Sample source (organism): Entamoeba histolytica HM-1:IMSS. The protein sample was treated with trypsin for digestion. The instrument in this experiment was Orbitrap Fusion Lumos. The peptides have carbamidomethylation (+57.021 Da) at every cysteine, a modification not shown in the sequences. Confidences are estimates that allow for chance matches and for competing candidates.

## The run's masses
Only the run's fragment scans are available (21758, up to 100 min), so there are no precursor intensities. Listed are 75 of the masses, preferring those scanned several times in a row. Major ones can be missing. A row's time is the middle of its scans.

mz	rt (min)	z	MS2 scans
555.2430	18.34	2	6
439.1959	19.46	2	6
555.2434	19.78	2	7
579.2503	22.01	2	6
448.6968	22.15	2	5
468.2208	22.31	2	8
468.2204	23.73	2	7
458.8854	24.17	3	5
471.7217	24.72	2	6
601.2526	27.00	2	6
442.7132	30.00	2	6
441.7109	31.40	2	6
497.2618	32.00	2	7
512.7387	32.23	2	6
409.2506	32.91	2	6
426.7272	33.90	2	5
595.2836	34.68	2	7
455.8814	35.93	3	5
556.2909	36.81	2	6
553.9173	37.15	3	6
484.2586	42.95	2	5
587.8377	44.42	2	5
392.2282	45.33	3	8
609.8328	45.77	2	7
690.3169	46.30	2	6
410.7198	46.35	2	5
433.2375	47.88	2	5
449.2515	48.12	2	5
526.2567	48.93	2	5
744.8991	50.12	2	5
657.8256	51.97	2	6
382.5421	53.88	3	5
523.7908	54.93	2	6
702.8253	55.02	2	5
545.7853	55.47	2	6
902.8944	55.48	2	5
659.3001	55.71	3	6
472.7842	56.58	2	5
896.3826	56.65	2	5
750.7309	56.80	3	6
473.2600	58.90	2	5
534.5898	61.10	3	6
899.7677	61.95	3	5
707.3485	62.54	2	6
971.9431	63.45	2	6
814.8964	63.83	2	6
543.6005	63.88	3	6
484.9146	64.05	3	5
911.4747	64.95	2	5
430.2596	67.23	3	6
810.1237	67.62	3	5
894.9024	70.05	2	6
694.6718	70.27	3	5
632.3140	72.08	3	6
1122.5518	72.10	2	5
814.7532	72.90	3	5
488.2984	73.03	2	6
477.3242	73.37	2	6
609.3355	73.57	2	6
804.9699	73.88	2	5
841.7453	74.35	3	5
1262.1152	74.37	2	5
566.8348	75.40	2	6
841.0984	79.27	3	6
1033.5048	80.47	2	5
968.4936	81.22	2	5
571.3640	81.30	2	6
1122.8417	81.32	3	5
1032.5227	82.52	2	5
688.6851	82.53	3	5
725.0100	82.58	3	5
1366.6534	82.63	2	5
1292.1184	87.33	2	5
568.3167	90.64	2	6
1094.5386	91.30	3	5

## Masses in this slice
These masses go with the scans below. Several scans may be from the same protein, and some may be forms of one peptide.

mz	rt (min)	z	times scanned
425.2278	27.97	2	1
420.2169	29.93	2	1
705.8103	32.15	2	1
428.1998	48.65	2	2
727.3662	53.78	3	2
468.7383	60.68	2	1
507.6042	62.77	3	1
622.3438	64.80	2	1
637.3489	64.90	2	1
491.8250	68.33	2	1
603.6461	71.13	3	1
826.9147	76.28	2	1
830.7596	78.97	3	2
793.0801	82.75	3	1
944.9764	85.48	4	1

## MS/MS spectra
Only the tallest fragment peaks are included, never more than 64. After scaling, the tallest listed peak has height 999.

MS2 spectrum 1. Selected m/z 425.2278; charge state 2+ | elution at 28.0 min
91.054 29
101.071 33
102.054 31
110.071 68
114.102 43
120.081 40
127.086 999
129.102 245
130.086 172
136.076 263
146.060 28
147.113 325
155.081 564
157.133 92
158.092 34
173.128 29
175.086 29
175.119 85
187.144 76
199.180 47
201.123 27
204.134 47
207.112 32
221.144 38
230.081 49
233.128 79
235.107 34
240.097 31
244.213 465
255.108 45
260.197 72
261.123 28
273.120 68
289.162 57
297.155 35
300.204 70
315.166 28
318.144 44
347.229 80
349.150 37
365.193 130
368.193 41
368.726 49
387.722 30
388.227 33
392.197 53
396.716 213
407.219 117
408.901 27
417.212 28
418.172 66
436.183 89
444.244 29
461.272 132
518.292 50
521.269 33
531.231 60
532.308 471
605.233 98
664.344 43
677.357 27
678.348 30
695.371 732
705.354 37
Proposed sequence: GPYANSIK
ID confidence: very high
Matched peaks: 147.113 y1, 260.197 y2, 347.229 y3, 461.272 y4, 532.308 y5, 695.371 y6, 396.716 y7++, 155.081 b2, 318.144 b3, 129.102 y1-H2O, 130.086 y1-NH3, 444.244 y4-NH3, 677.357 y6-H2O, 678.348 y6-NH3, 127.086 a2, 173.128 internal-SI-CO, 201.123 internal-SI, 207.112 internal-YA-CO, 233.128 internal-PY-CO, 235.107 internal-YA, 255.108 internal-ANS-H2O, 261.123 internal-PY, 273.120 internal-ANS, 297.155 internal-NSI-H2O, 315.166 internal-NSI, 349.150 internal-YAN, 436.183 internal-YANS, 136.076 immonium Y

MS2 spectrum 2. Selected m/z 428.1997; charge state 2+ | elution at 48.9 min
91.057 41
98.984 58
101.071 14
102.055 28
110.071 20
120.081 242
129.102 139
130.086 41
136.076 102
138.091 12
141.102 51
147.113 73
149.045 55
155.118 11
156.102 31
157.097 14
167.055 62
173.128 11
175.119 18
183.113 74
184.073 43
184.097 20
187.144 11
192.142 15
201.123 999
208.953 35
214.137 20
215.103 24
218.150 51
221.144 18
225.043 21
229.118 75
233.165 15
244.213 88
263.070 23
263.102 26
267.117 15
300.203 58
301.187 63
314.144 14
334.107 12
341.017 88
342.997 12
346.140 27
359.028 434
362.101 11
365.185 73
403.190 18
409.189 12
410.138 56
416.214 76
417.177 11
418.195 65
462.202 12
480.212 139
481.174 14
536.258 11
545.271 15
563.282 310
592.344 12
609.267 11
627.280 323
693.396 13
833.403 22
Proposed sequence: DLFDM(+15.99)AK
ID confidence: very high
Matched peaks: 147.113 y1, 218.150 y2, 365.185 y3, 480.212 y4, 627.280 y5, 314.144 y5++, 229.118 b2, 129.102 y1-H2O, 130.086 y1-NH3, 301.187 y3-CH4SO, 416.214 y4-CH4SO, 462.202 y4-H2O, 563.282 y5-CH4SO, 609.267 y5-H2O, 201.123 a2, 263.070 internal-DM(+15.99), 263.102 internal-FD, 334.107 internal-DM(+15.99)A, 410.138 internal-FDM(+15.99), 481.174 internal-FDM(+15.99)A, 120.081 immonium F

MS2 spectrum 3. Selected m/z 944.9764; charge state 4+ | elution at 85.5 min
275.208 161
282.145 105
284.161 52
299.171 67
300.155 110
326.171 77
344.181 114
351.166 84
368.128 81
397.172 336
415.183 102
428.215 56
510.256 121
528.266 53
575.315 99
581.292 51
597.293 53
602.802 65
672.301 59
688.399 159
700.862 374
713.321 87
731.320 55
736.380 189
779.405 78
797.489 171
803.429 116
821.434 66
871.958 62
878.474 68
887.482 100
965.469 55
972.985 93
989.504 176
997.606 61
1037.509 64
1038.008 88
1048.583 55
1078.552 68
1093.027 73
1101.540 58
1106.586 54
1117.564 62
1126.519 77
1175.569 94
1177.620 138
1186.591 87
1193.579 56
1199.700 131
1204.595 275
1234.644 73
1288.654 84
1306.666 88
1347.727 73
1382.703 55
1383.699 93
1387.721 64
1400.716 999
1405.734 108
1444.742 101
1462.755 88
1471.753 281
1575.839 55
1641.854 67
Proposed sequence: EVADLATEIHNLVGIQESDTGLAPVSQWDLNADKK
ID confidence: very high
Matched peaks: 275.208 y2, 575.315 y5, 688.399 y6, 803.429 y7, 989.504 y8, 1117.564 y9, 1204.595 y10, 602.802 y10++, 1400.716 y12, 700.862 y12++, 1471.753 y13, 736.380 y13++, 1641.854 y15, 821.434 y15++, 871.958 y16++, 972.985 y18++, 1037.509 y19++, 1101.540 y20++, 1186.591 y22++, 300.155 b3, 415.183 b4, 528.266 b5, 1193.579 b11, 597.293 b11++, 1306.666 b12, 1405.734 b13, 1462.755 b14, 1575.839 b15, 1382.703 y12-H2O, 1383.699 y12-NH3, 1093.027 y20-NH3++, 282.145 b3-H2O, 397.172 b4-H2O, 510.256 b5-H2O, 581.292 b6-H2O, 1175.569 b11-H2O, 1288.654 b12-H2O, 1387.721 b13-H2O, 1444.742 b14-H2O, 284.161 internal-PVS, 299.171 internal-GIQ, 326.171 internal-TEI-H2O, 344.181 internal-TEI, 428.215 internal-GIQE, 713.321 internal-PVSQWD, 1038.008 y19++ isotope

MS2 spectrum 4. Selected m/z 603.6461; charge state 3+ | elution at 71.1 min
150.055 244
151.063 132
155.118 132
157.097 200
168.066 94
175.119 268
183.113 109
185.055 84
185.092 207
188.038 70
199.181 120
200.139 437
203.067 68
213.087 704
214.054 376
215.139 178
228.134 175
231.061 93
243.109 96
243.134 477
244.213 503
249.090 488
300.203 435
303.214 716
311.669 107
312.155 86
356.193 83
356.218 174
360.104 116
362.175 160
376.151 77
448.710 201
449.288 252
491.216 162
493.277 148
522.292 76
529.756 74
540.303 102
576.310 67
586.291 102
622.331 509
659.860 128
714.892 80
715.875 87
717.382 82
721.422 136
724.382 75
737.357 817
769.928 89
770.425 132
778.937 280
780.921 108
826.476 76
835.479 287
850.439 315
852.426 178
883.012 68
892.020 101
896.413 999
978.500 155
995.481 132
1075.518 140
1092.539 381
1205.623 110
Proposed sequence: TM(+15.99)LELINQLDGFDKR
ID confidence: very high
Matched peaks: 175.119 y1, 303.214 y2, 622.331 y5, 311.669 y5++, 737.357 y6, 850.439 y7, 978.500 y8, 1092.539 y9, 1205.623 y10, 659.860 y11++, 724.382 y12++, 780.921 y13++, 249.090 b2, 362.175 b3, 491.216 b4, 717.382 b6, 1075.518 y9-NH3, 185.092 b2-CH4SO, 540.303 b5-CH4SO, 586.291 b5-H2O, 356.193 internal-INQ, 356.218 internal-LEL

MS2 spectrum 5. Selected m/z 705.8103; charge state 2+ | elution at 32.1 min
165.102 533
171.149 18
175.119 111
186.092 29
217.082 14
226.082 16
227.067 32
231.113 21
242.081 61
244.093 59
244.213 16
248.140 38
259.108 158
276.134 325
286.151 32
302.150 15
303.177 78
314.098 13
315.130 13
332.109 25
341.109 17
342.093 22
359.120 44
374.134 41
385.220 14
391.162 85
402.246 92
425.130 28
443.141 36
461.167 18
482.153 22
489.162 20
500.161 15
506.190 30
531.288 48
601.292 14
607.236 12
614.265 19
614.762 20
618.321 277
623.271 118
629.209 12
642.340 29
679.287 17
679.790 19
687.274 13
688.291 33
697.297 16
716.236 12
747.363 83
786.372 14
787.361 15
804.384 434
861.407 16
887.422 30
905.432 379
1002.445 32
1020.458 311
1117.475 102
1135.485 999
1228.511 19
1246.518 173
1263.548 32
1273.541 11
Proposed sequence: FQDDTGESEVQR
ID confidence: very high
Matched peaks: 175.119 y1, 303.177 y2, 402.246 y3, 531.288 y4, 618.321 y5, 747.363 y6, 804.384 y7, 905.432 y8, 1020.458 y9, 1135.485 y10, 1263.548 y11, 276.134 b2, 391.162 b3, 506.190 b4, 607.236 b5, 286.151 y2-NH3, 385.220 y3-NH3, 601.292 y5-NH3, 786.372 y7-H2O, 787.361 y7-NH3, 887.422 y8-H2O, 1002.445 y9-H2O, 1117.475 y10-H2O, 1246.518 y11-NH3, 623.271 y11-H2O++, 259.108 b2-NH3, 374.134 b3-NH3, 489.162 b4-NH3, 248.140 a2, 697.297 p-NH3++, 217.082 internal-DT, 244.093 internal-QD, 314.098 internal-DDT-H2O, 332.109 internal-DDT, 359.120 internal-QDD

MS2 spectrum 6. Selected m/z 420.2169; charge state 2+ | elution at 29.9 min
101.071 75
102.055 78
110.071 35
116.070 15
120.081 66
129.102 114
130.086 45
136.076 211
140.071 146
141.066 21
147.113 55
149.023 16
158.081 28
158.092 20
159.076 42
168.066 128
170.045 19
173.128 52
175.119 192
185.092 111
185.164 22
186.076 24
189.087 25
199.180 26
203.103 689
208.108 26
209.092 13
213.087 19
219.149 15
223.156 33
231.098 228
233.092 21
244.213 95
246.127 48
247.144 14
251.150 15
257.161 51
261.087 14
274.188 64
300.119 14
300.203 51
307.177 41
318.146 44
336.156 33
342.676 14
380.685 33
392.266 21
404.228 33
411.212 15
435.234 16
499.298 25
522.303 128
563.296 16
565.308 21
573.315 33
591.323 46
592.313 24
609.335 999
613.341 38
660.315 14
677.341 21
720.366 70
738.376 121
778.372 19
Proposed sequence: TESTFVR
ID confidence: very high
Matched peaks: 175.119 y1, 274.188 y2, 522.303 y4, 609.335 y5, 738.376 y6, 231.098 b2, 158.092 y1-NH3, 257.161 y2-NH3, 404.228 y3-NH3, 591.323 y5-H2O, 592.313 y5-NH3, 720.366 y6-H2O, 213.087 b2-H2O, 300.119 b3-H2O, 203.103 a2, 411.212 p-H2O++, 189.087 internal-ST, 219.149 internal-FV-CO, 247.144 internal-FV, 318.146 internal-STF-H2O, 336.156 internal-STF, 102.055 immonium E, 120.081 immonium F

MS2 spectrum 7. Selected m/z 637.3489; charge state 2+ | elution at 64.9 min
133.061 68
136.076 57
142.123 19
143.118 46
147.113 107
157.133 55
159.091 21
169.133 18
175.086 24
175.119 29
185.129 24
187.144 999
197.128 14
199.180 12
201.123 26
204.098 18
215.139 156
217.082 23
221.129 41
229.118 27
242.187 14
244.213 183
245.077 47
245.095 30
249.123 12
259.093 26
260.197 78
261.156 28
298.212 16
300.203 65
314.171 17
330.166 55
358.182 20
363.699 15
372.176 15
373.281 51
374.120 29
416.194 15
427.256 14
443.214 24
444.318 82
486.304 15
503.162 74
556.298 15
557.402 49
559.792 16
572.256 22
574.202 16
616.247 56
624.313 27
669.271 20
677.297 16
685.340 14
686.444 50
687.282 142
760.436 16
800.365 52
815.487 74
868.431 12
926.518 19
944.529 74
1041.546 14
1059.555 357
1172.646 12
Proposed sequence: TLDEEEIAILK
ID confidence: very high
Matched peaks: 147.113 y1, 260.197 y2, 373.281 y3, 444.318 y4, 557.402 y5, 686.444 y6, 815.487 y7, 944.529 y8, 1059.555 y9, 1172.646 y10, 215.139 b2, 330.166 b3, 242.187 y2-H2O, 926.518 y8-H2O, 1041.546 y9-H2O, 197.128 b2-H2O, 187.144 a2, 157.133 internal-IA-CO, 185.129 internal-IA, 201.123 internal-LD-CO, 217.082 internal-DE-CO, 229.118 internal-LD, 245.077 internal-DE, 259.093 internal-EE, 298.212 internal-IAI, 314.171 internal-EIA, 372.176 internal-EEI, 374.120 internal-DEE, 427.256 internal-EIAI, 443.214 internal-EEIA, 503.162 internal-DEEE

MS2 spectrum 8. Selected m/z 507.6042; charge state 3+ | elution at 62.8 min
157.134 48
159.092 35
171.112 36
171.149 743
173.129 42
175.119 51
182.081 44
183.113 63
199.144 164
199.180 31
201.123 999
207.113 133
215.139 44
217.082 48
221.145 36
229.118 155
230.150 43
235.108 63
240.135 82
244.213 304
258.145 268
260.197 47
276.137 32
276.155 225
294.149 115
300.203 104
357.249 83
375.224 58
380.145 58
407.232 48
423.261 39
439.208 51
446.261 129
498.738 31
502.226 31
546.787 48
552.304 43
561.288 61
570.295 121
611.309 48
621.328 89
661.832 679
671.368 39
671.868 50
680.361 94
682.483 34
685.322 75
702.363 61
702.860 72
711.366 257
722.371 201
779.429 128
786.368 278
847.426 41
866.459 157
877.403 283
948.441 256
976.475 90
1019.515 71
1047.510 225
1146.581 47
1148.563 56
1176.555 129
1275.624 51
Proposed sequence: VVTERDFLDAVEK
ID confidence: very high
Matched peaks: 276.155 y2, 375.224 y3, 446.261 y4, 561.288 y5, 546.787 y9++, 611.309 y10++, 661.832 y11++, 711.366 y12++, 199.144 b2, 847.426 b7, 1146.581 b10, 258.145 y2-H2O, 702.363 y12-H2O++, 702.860 y12-NH3++, 171.149 a2, 502.226 internal-TERD
Likely also present: FSVQEYLK/2 at m/z 507.27, with 235.108 b2, 260.197 y2, 423.261 y3, 552.304 y4, 680.361 y5, 779.429 y6, 866.459 y7

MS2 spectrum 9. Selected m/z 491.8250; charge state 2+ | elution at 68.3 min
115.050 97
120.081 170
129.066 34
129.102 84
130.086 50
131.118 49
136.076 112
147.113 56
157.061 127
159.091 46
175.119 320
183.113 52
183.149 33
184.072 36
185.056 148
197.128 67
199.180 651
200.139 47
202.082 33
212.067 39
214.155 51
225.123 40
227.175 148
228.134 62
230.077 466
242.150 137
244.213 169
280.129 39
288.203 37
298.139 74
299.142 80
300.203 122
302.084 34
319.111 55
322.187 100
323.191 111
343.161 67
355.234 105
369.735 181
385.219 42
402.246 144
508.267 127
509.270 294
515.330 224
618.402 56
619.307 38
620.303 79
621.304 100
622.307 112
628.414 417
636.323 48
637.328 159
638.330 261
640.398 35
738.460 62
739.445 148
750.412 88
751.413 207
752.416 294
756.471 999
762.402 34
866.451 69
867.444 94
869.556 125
Proposed sequence: IIQLINLR
ID confidence: very high
Matched peaks: 175.119 y1, 288.203 y2, 402.246 y3, 515.330 y4, 628.414 y5, 756.471 y6, 869.556 y7, 227.175 b2, 355.234 b3, 385.219 y3-NH3, 739.445 y6-NH3, 199.180 a2

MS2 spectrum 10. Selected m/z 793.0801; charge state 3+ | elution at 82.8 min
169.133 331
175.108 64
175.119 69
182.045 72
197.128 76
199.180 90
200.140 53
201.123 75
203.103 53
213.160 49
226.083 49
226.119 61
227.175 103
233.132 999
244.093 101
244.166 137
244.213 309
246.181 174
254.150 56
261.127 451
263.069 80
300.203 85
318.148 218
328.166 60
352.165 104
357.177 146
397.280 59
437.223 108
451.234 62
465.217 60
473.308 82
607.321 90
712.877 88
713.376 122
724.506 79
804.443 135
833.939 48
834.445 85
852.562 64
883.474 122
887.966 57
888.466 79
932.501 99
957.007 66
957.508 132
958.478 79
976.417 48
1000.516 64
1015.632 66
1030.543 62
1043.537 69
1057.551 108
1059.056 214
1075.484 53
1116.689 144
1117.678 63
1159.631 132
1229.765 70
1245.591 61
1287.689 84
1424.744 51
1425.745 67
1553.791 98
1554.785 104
Proposed sequence: M(+15.99)LGFFVIEHQVQQTTENIVK
ID confidence: very high
Matched peaks: 246.181 y2, 473.308 y4, 804.443 y7, 932.501 y8, 1159.631 y10, 1287.689 y11, 1424.744 y12, 712.877 y12++, 1553.791 y13, 833.939 y14++, 883.474 y15++, 957.007 y16++, 1030.543 y17++, 1059.056 y18++, 261.127 b2, 318.148 b3, 465.217 b4, 1043.537 y9-NH3, 197.128 b2-CH4SO, 254.150 b3-CH4SO, 233.132 a2, 437.223 a4, 175.108 internal-TT-CO, 203.103 internal-TT, 213.160 internal-VI, 226.083 internal-EN-H2O, 244.093 internal-EN, 352.165 internal-GFF, 357.177 internal-ENI, 451.234 internal-GFFV, 713.376 y12++ isotope, 834.445 y14++ isotope, 957.508 y16++ isotope, 1425.745 y12 isotope, 1554.785 y13 isotope
Likely also present: LLIGLVEACWADPK/2 at m/z 792.93, with 227.175 b2, 244.166 y2, 397.280 b4, 976.417 y8, 1075.484 y9, 1245.591 y11

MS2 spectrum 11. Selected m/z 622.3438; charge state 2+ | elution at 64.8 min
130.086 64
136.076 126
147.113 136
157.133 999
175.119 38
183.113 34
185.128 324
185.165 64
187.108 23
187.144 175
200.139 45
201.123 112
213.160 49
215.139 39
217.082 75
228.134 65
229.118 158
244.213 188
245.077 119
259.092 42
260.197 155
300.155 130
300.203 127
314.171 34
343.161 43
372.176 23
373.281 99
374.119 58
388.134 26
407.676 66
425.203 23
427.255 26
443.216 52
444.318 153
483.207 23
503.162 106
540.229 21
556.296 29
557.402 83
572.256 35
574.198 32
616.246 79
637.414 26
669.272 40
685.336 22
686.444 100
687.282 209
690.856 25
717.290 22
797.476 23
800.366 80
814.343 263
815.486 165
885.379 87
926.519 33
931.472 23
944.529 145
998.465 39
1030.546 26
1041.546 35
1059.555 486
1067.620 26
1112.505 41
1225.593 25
Proposed sequence: ALDEEEIAILK
ID confidence: very high
Matched peaks: 147.113 y1, 260.197 y2, 373.281 y3, 444.318 y4, 557.402 y5, 686.444 y6, 815.486 y7, 944.529 y8, 1059.555 y9, 185.128 b2, 300.155 b3, 687.282 b6, 800.366 b7, 130.086 y1-NH3, 797.476 y7-H2O, 926.519 y8-H2O, 1041.546 y9-H2O, 540.229 b5-H2O, 669.272 b6-H2O, 157.133 a2, 217.082 internal-DE-CO, 245.077 internal-DE, 259.092 internal-EE, 314.171 internal-EIA, 372.176 internal-EEI, 374.119 internal-DEE, 388.134 internal-EEE, 427.255 internal-EIAI, 443.216 internal-EEIA, 503.162 internal-DEEE
Likely also present: VENLSVLNLAPGCHMGR/3 at m/z 622.98, with 175.119 y1, 229.118 b2, 343.161 b3, 717.290 y6, 814.343 y7, 885.379 y8, 998.465 y9, 1112.505 y10, 1225.593 y11

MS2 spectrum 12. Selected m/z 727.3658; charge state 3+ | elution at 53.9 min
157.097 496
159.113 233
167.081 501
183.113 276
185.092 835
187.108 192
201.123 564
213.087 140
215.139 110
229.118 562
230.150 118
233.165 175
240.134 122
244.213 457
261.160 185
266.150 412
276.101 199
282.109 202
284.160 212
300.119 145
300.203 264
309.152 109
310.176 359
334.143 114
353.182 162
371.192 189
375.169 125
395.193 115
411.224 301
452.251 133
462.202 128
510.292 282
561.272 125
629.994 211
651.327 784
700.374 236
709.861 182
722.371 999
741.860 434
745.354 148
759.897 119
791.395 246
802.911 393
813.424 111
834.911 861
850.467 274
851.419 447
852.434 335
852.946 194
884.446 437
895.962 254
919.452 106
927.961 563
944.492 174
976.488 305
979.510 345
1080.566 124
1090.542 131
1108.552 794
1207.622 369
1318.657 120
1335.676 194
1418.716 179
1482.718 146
Proposed sequence: IDPSVSVM(+15.99)QVEEKPDVTYK
ID confidence: very high
Matched peaks: 310.176 y2, 411.224 y3, 510.292 y4, 722.371 y6, 850.467 y7, 979.510 y8, 1108.552 y9, 1207.622 y10, 1335.676 y11, 1482.718 y12, 741.860 y12++, 791.395 y13++, 834.911 y14++, 884.446 y15++, 927.961 y16++, 976.488 y17++, 651.327 y17+++, 229.118 b2, 1090.542 y9-H2O, 1318.657 y11-NH3, 1418.716 y12-CH4SO, 709.861 y12-CH4SO++, 802.911 y14-CH4SO++, 895.962 y16-CH4SO++, 919.452 y16-NH3++, 944.492 y17-CH4SO++, 395.193 b4-H2O, 201.123 a2, 157.097 internal-PS-CO, 159.113 internal-SV-CO, 167.081 internal-PS-H2O, 185.092 internal-PS, 187.108 internal-SV, 213.087 internal-DP, 266.150 internal-PSV-H2O, 276.101 internal-M(+15.99)Q, 282.109 internal-DPS-H2O, 284.160 internal-PSV, 300.119 internal-DPS, 334.143 internal-SVM(+15.99), 371.192 internal-PSVS, 375.169 internal-VM(+15.99)Q, 462.202 internal-SVM(+15.99)Q

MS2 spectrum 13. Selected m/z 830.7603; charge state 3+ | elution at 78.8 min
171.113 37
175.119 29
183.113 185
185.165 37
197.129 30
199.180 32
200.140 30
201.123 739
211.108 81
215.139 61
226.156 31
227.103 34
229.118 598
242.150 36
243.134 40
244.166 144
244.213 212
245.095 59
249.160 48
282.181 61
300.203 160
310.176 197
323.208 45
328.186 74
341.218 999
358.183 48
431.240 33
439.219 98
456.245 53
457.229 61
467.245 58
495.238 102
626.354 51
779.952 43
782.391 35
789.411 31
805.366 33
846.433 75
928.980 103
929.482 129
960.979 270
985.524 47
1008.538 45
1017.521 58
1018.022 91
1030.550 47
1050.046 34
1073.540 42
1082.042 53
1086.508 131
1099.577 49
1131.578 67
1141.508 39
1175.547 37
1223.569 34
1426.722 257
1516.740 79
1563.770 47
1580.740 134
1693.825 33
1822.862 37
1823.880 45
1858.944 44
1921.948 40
Proposed sequence: EVVELPM(+15.99)LHPEAFENLGIDPPK
ID confidence: very high
Matched peaks: 244.166 y2, 341.218 y3, 171.113 y3++, 456.245 y4, 626.354 y6, 1426.722 y13, 1563.770 y14, 782.391 y14++, 960.979 y17++, 1017.521 y18++, 1082.042 y19++, 1131.578 y20++, 229.118 b2, 328.186 b3, 457.229 b4, 1921.948 b17, 1018.022 b18++, 226.156 y2-H2O, 323.208 y3-H2O, 928.980 y17-CH4SO++, 985.524 y18-CH4SO++, 1050.046 y19-CH4SO++, 1099.577 y20-CH4SO++, 211.108 b2-H2O, 310.176 b3-H2O, 439.219 b4-H2O, 201.123 a2, 215.139 internal-EL-CO, 227.103 internal-PE, 243.134 internal-EL, 245.095 internal-PM(+15.99), 495.238 internal-PM(+15.99)LH, 929.482 y17-CH4SO++ isotope

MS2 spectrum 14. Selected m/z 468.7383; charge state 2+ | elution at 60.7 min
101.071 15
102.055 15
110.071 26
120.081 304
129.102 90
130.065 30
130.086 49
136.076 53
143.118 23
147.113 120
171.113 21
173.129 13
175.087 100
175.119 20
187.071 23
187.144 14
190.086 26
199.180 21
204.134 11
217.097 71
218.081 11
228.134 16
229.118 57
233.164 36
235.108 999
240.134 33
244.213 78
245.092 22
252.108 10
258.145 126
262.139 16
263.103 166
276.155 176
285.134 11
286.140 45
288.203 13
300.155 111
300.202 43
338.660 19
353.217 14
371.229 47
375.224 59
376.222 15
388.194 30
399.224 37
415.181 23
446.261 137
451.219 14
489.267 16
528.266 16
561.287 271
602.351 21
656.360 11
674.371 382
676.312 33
Compared with scan 8, the neutral mass is about 584.33 Da lighter. The peaks in common include that scan's y2, y3, y4 and y5. Moved by the same mass: that scan's b7 to 263.103 (b2 here).
Proposed sequence: DFLDAVEK
ID confidence: very high
Matched peaks: 147.113 y1, 276.155 y2, 375.224 y3, 446.261 y4, 561.287 y5, 674.371 y6, 263.103 b2, 129.102 y1-H2O, 130.086 y1-NH3, 258.145 y2-H2O, 656.360 y6-H2O, 245.092 b2-H2O, 235.108 a2, 143.118 internal-AV-CO, 171.113 internal-AV, 187.071 internal-DA, 229.118 internal-LD, 286.140 internal-DAV, 300.155 internal-LDA, 399.224 internal-LDAV, 415.181 internal-DAVE, 102.055 immonium E, 120.081 immonium F

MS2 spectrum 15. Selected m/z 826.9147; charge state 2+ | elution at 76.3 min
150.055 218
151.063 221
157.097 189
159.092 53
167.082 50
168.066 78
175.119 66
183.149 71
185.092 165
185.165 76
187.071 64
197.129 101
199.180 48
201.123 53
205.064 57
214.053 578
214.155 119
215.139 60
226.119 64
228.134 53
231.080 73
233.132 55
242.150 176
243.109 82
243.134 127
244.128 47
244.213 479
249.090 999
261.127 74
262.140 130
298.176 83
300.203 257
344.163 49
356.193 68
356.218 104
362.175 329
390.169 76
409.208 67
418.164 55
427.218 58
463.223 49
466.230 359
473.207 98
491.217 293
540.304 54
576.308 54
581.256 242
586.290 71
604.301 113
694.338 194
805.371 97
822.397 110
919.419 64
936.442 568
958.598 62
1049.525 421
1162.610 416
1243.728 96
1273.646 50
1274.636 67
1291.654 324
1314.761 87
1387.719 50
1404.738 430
Relative to scan 4, this peptide measures about 156.10 Da lighter. Recurring here: that scan's b2, b3 and b4. Moved by the same mass: that scan's y5 to 466.230 (y4 here), y6 to 581.256 (y5 here), y7 to 694.338 (y6 here), y8 to 822.397 (y7 here), y9 to 936.442 (y8 here).
Proposed sequence: TM(+15.99)LELINQLDGFDK
ID confidence: very high
Matched peaks: 262.140 y2, 409.208 y3, 466.230 y4, 581.256 y5, 694.338 y6, 822.397 y7, 936.442 y8, 1049.525 y9, 1162.610 y10, 1291.654 y11, 1404.738 y12, 249.090 b2, 362.175 b3, 491.217 b4, 604.301 b5, 244.128 y2-H2O, 805.371 y7-NH3, 919.419 y8-NH3, 1273.646 y11-H2O, 1274.636 y11-NH3, 1387.719 y12-NH3, 185.092 b2-CH4SO, 231.080 b2-H2O, 298.176 b3-CH4SO, 344.163 b3-H2O, 427.218 b4-CH4SO, 473.207 b4-H2O, 540.304 b5-CH4SO, 586.290 b5-H2O, 463.223 a4, 576.308 a5, 214.155 internal-QL-CO, 215.139 internal-LE-CO, 228.134 internal-IN, 233.132 internal-M(+15.99)L-CO, 242.150 internal-QL, 243.109 internal-NQ, 243.134 internal-LE, 261.127 internal-M(+15.99)L, 356.193 internal-INQ, 356.218 internal-LEL, 390.169 internal-M(+15.99)LE

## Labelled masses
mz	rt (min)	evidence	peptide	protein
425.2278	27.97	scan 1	GPYANSIK	26s protease regulatory subunit (C4M846)
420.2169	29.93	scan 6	TESTFVR	26s protease regulatory subunit (C4M846)
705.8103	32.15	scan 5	FQDDTGESEVQR	26s protease regulatory subunit (C4M846)
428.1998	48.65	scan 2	DLFDM(+15.99)AK	26s protease regulatory subunit (C4M846)
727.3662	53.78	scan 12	IDPSVSVM(+15.99)QVEEKPDVTYK	26s protease regulatory subunit (C4M846)
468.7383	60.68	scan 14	DFLDAVEK	26s protease regulatory subunit (C4M846)
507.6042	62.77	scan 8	VVTERDFLDAVEK	26s protease regulatory subunit (C4M846)
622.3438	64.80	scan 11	ALDEEEIAILK	a variant or close relative of 26s protease regulatory subunit (C4M846)
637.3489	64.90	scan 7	TLDEEEIAILK	26s protease regulatory subunit (C4M846)
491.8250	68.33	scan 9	IIQLINLR	Exocyst complex component sec15, putative (C4LVV5)
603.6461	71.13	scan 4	TM(+15.99)LELINQLDGFDKR	26s protease regulatory subunit (C4M846)
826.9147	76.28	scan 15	TM(+15.99)LELINQLDGFDK	26s protease regulatory subunit (C4M846)
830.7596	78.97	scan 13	EVVELPM(+15.99)LHPEAFENLGIDPPK	26s protease regulatory subunit (C4M846)
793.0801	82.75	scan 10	M(+15.99)LGFFVIEHQVQQTTENIVK	Exocyst complex component sec15, putative (C4LVV5)
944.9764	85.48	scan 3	EVADLATEIHNLVGIQESDTGLAPVSQWDLNADKK	26s protease regulatory subunit (C4M846)

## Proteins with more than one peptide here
- Scans 1, 2, 3, 4, 5, 6, 7, 8, 11, 12, 13, 14 and 15: 13 peptides of 26s protease regulatory subunit (EHI_052050, C4M846) or of its close relatives.
- Scans 9 and 10: 2 peptides of Exocyst complex component sec15, putative (EHI_125680, C4LVV5). These scans cover residues 177-184 and 296-315 of its 735 residues.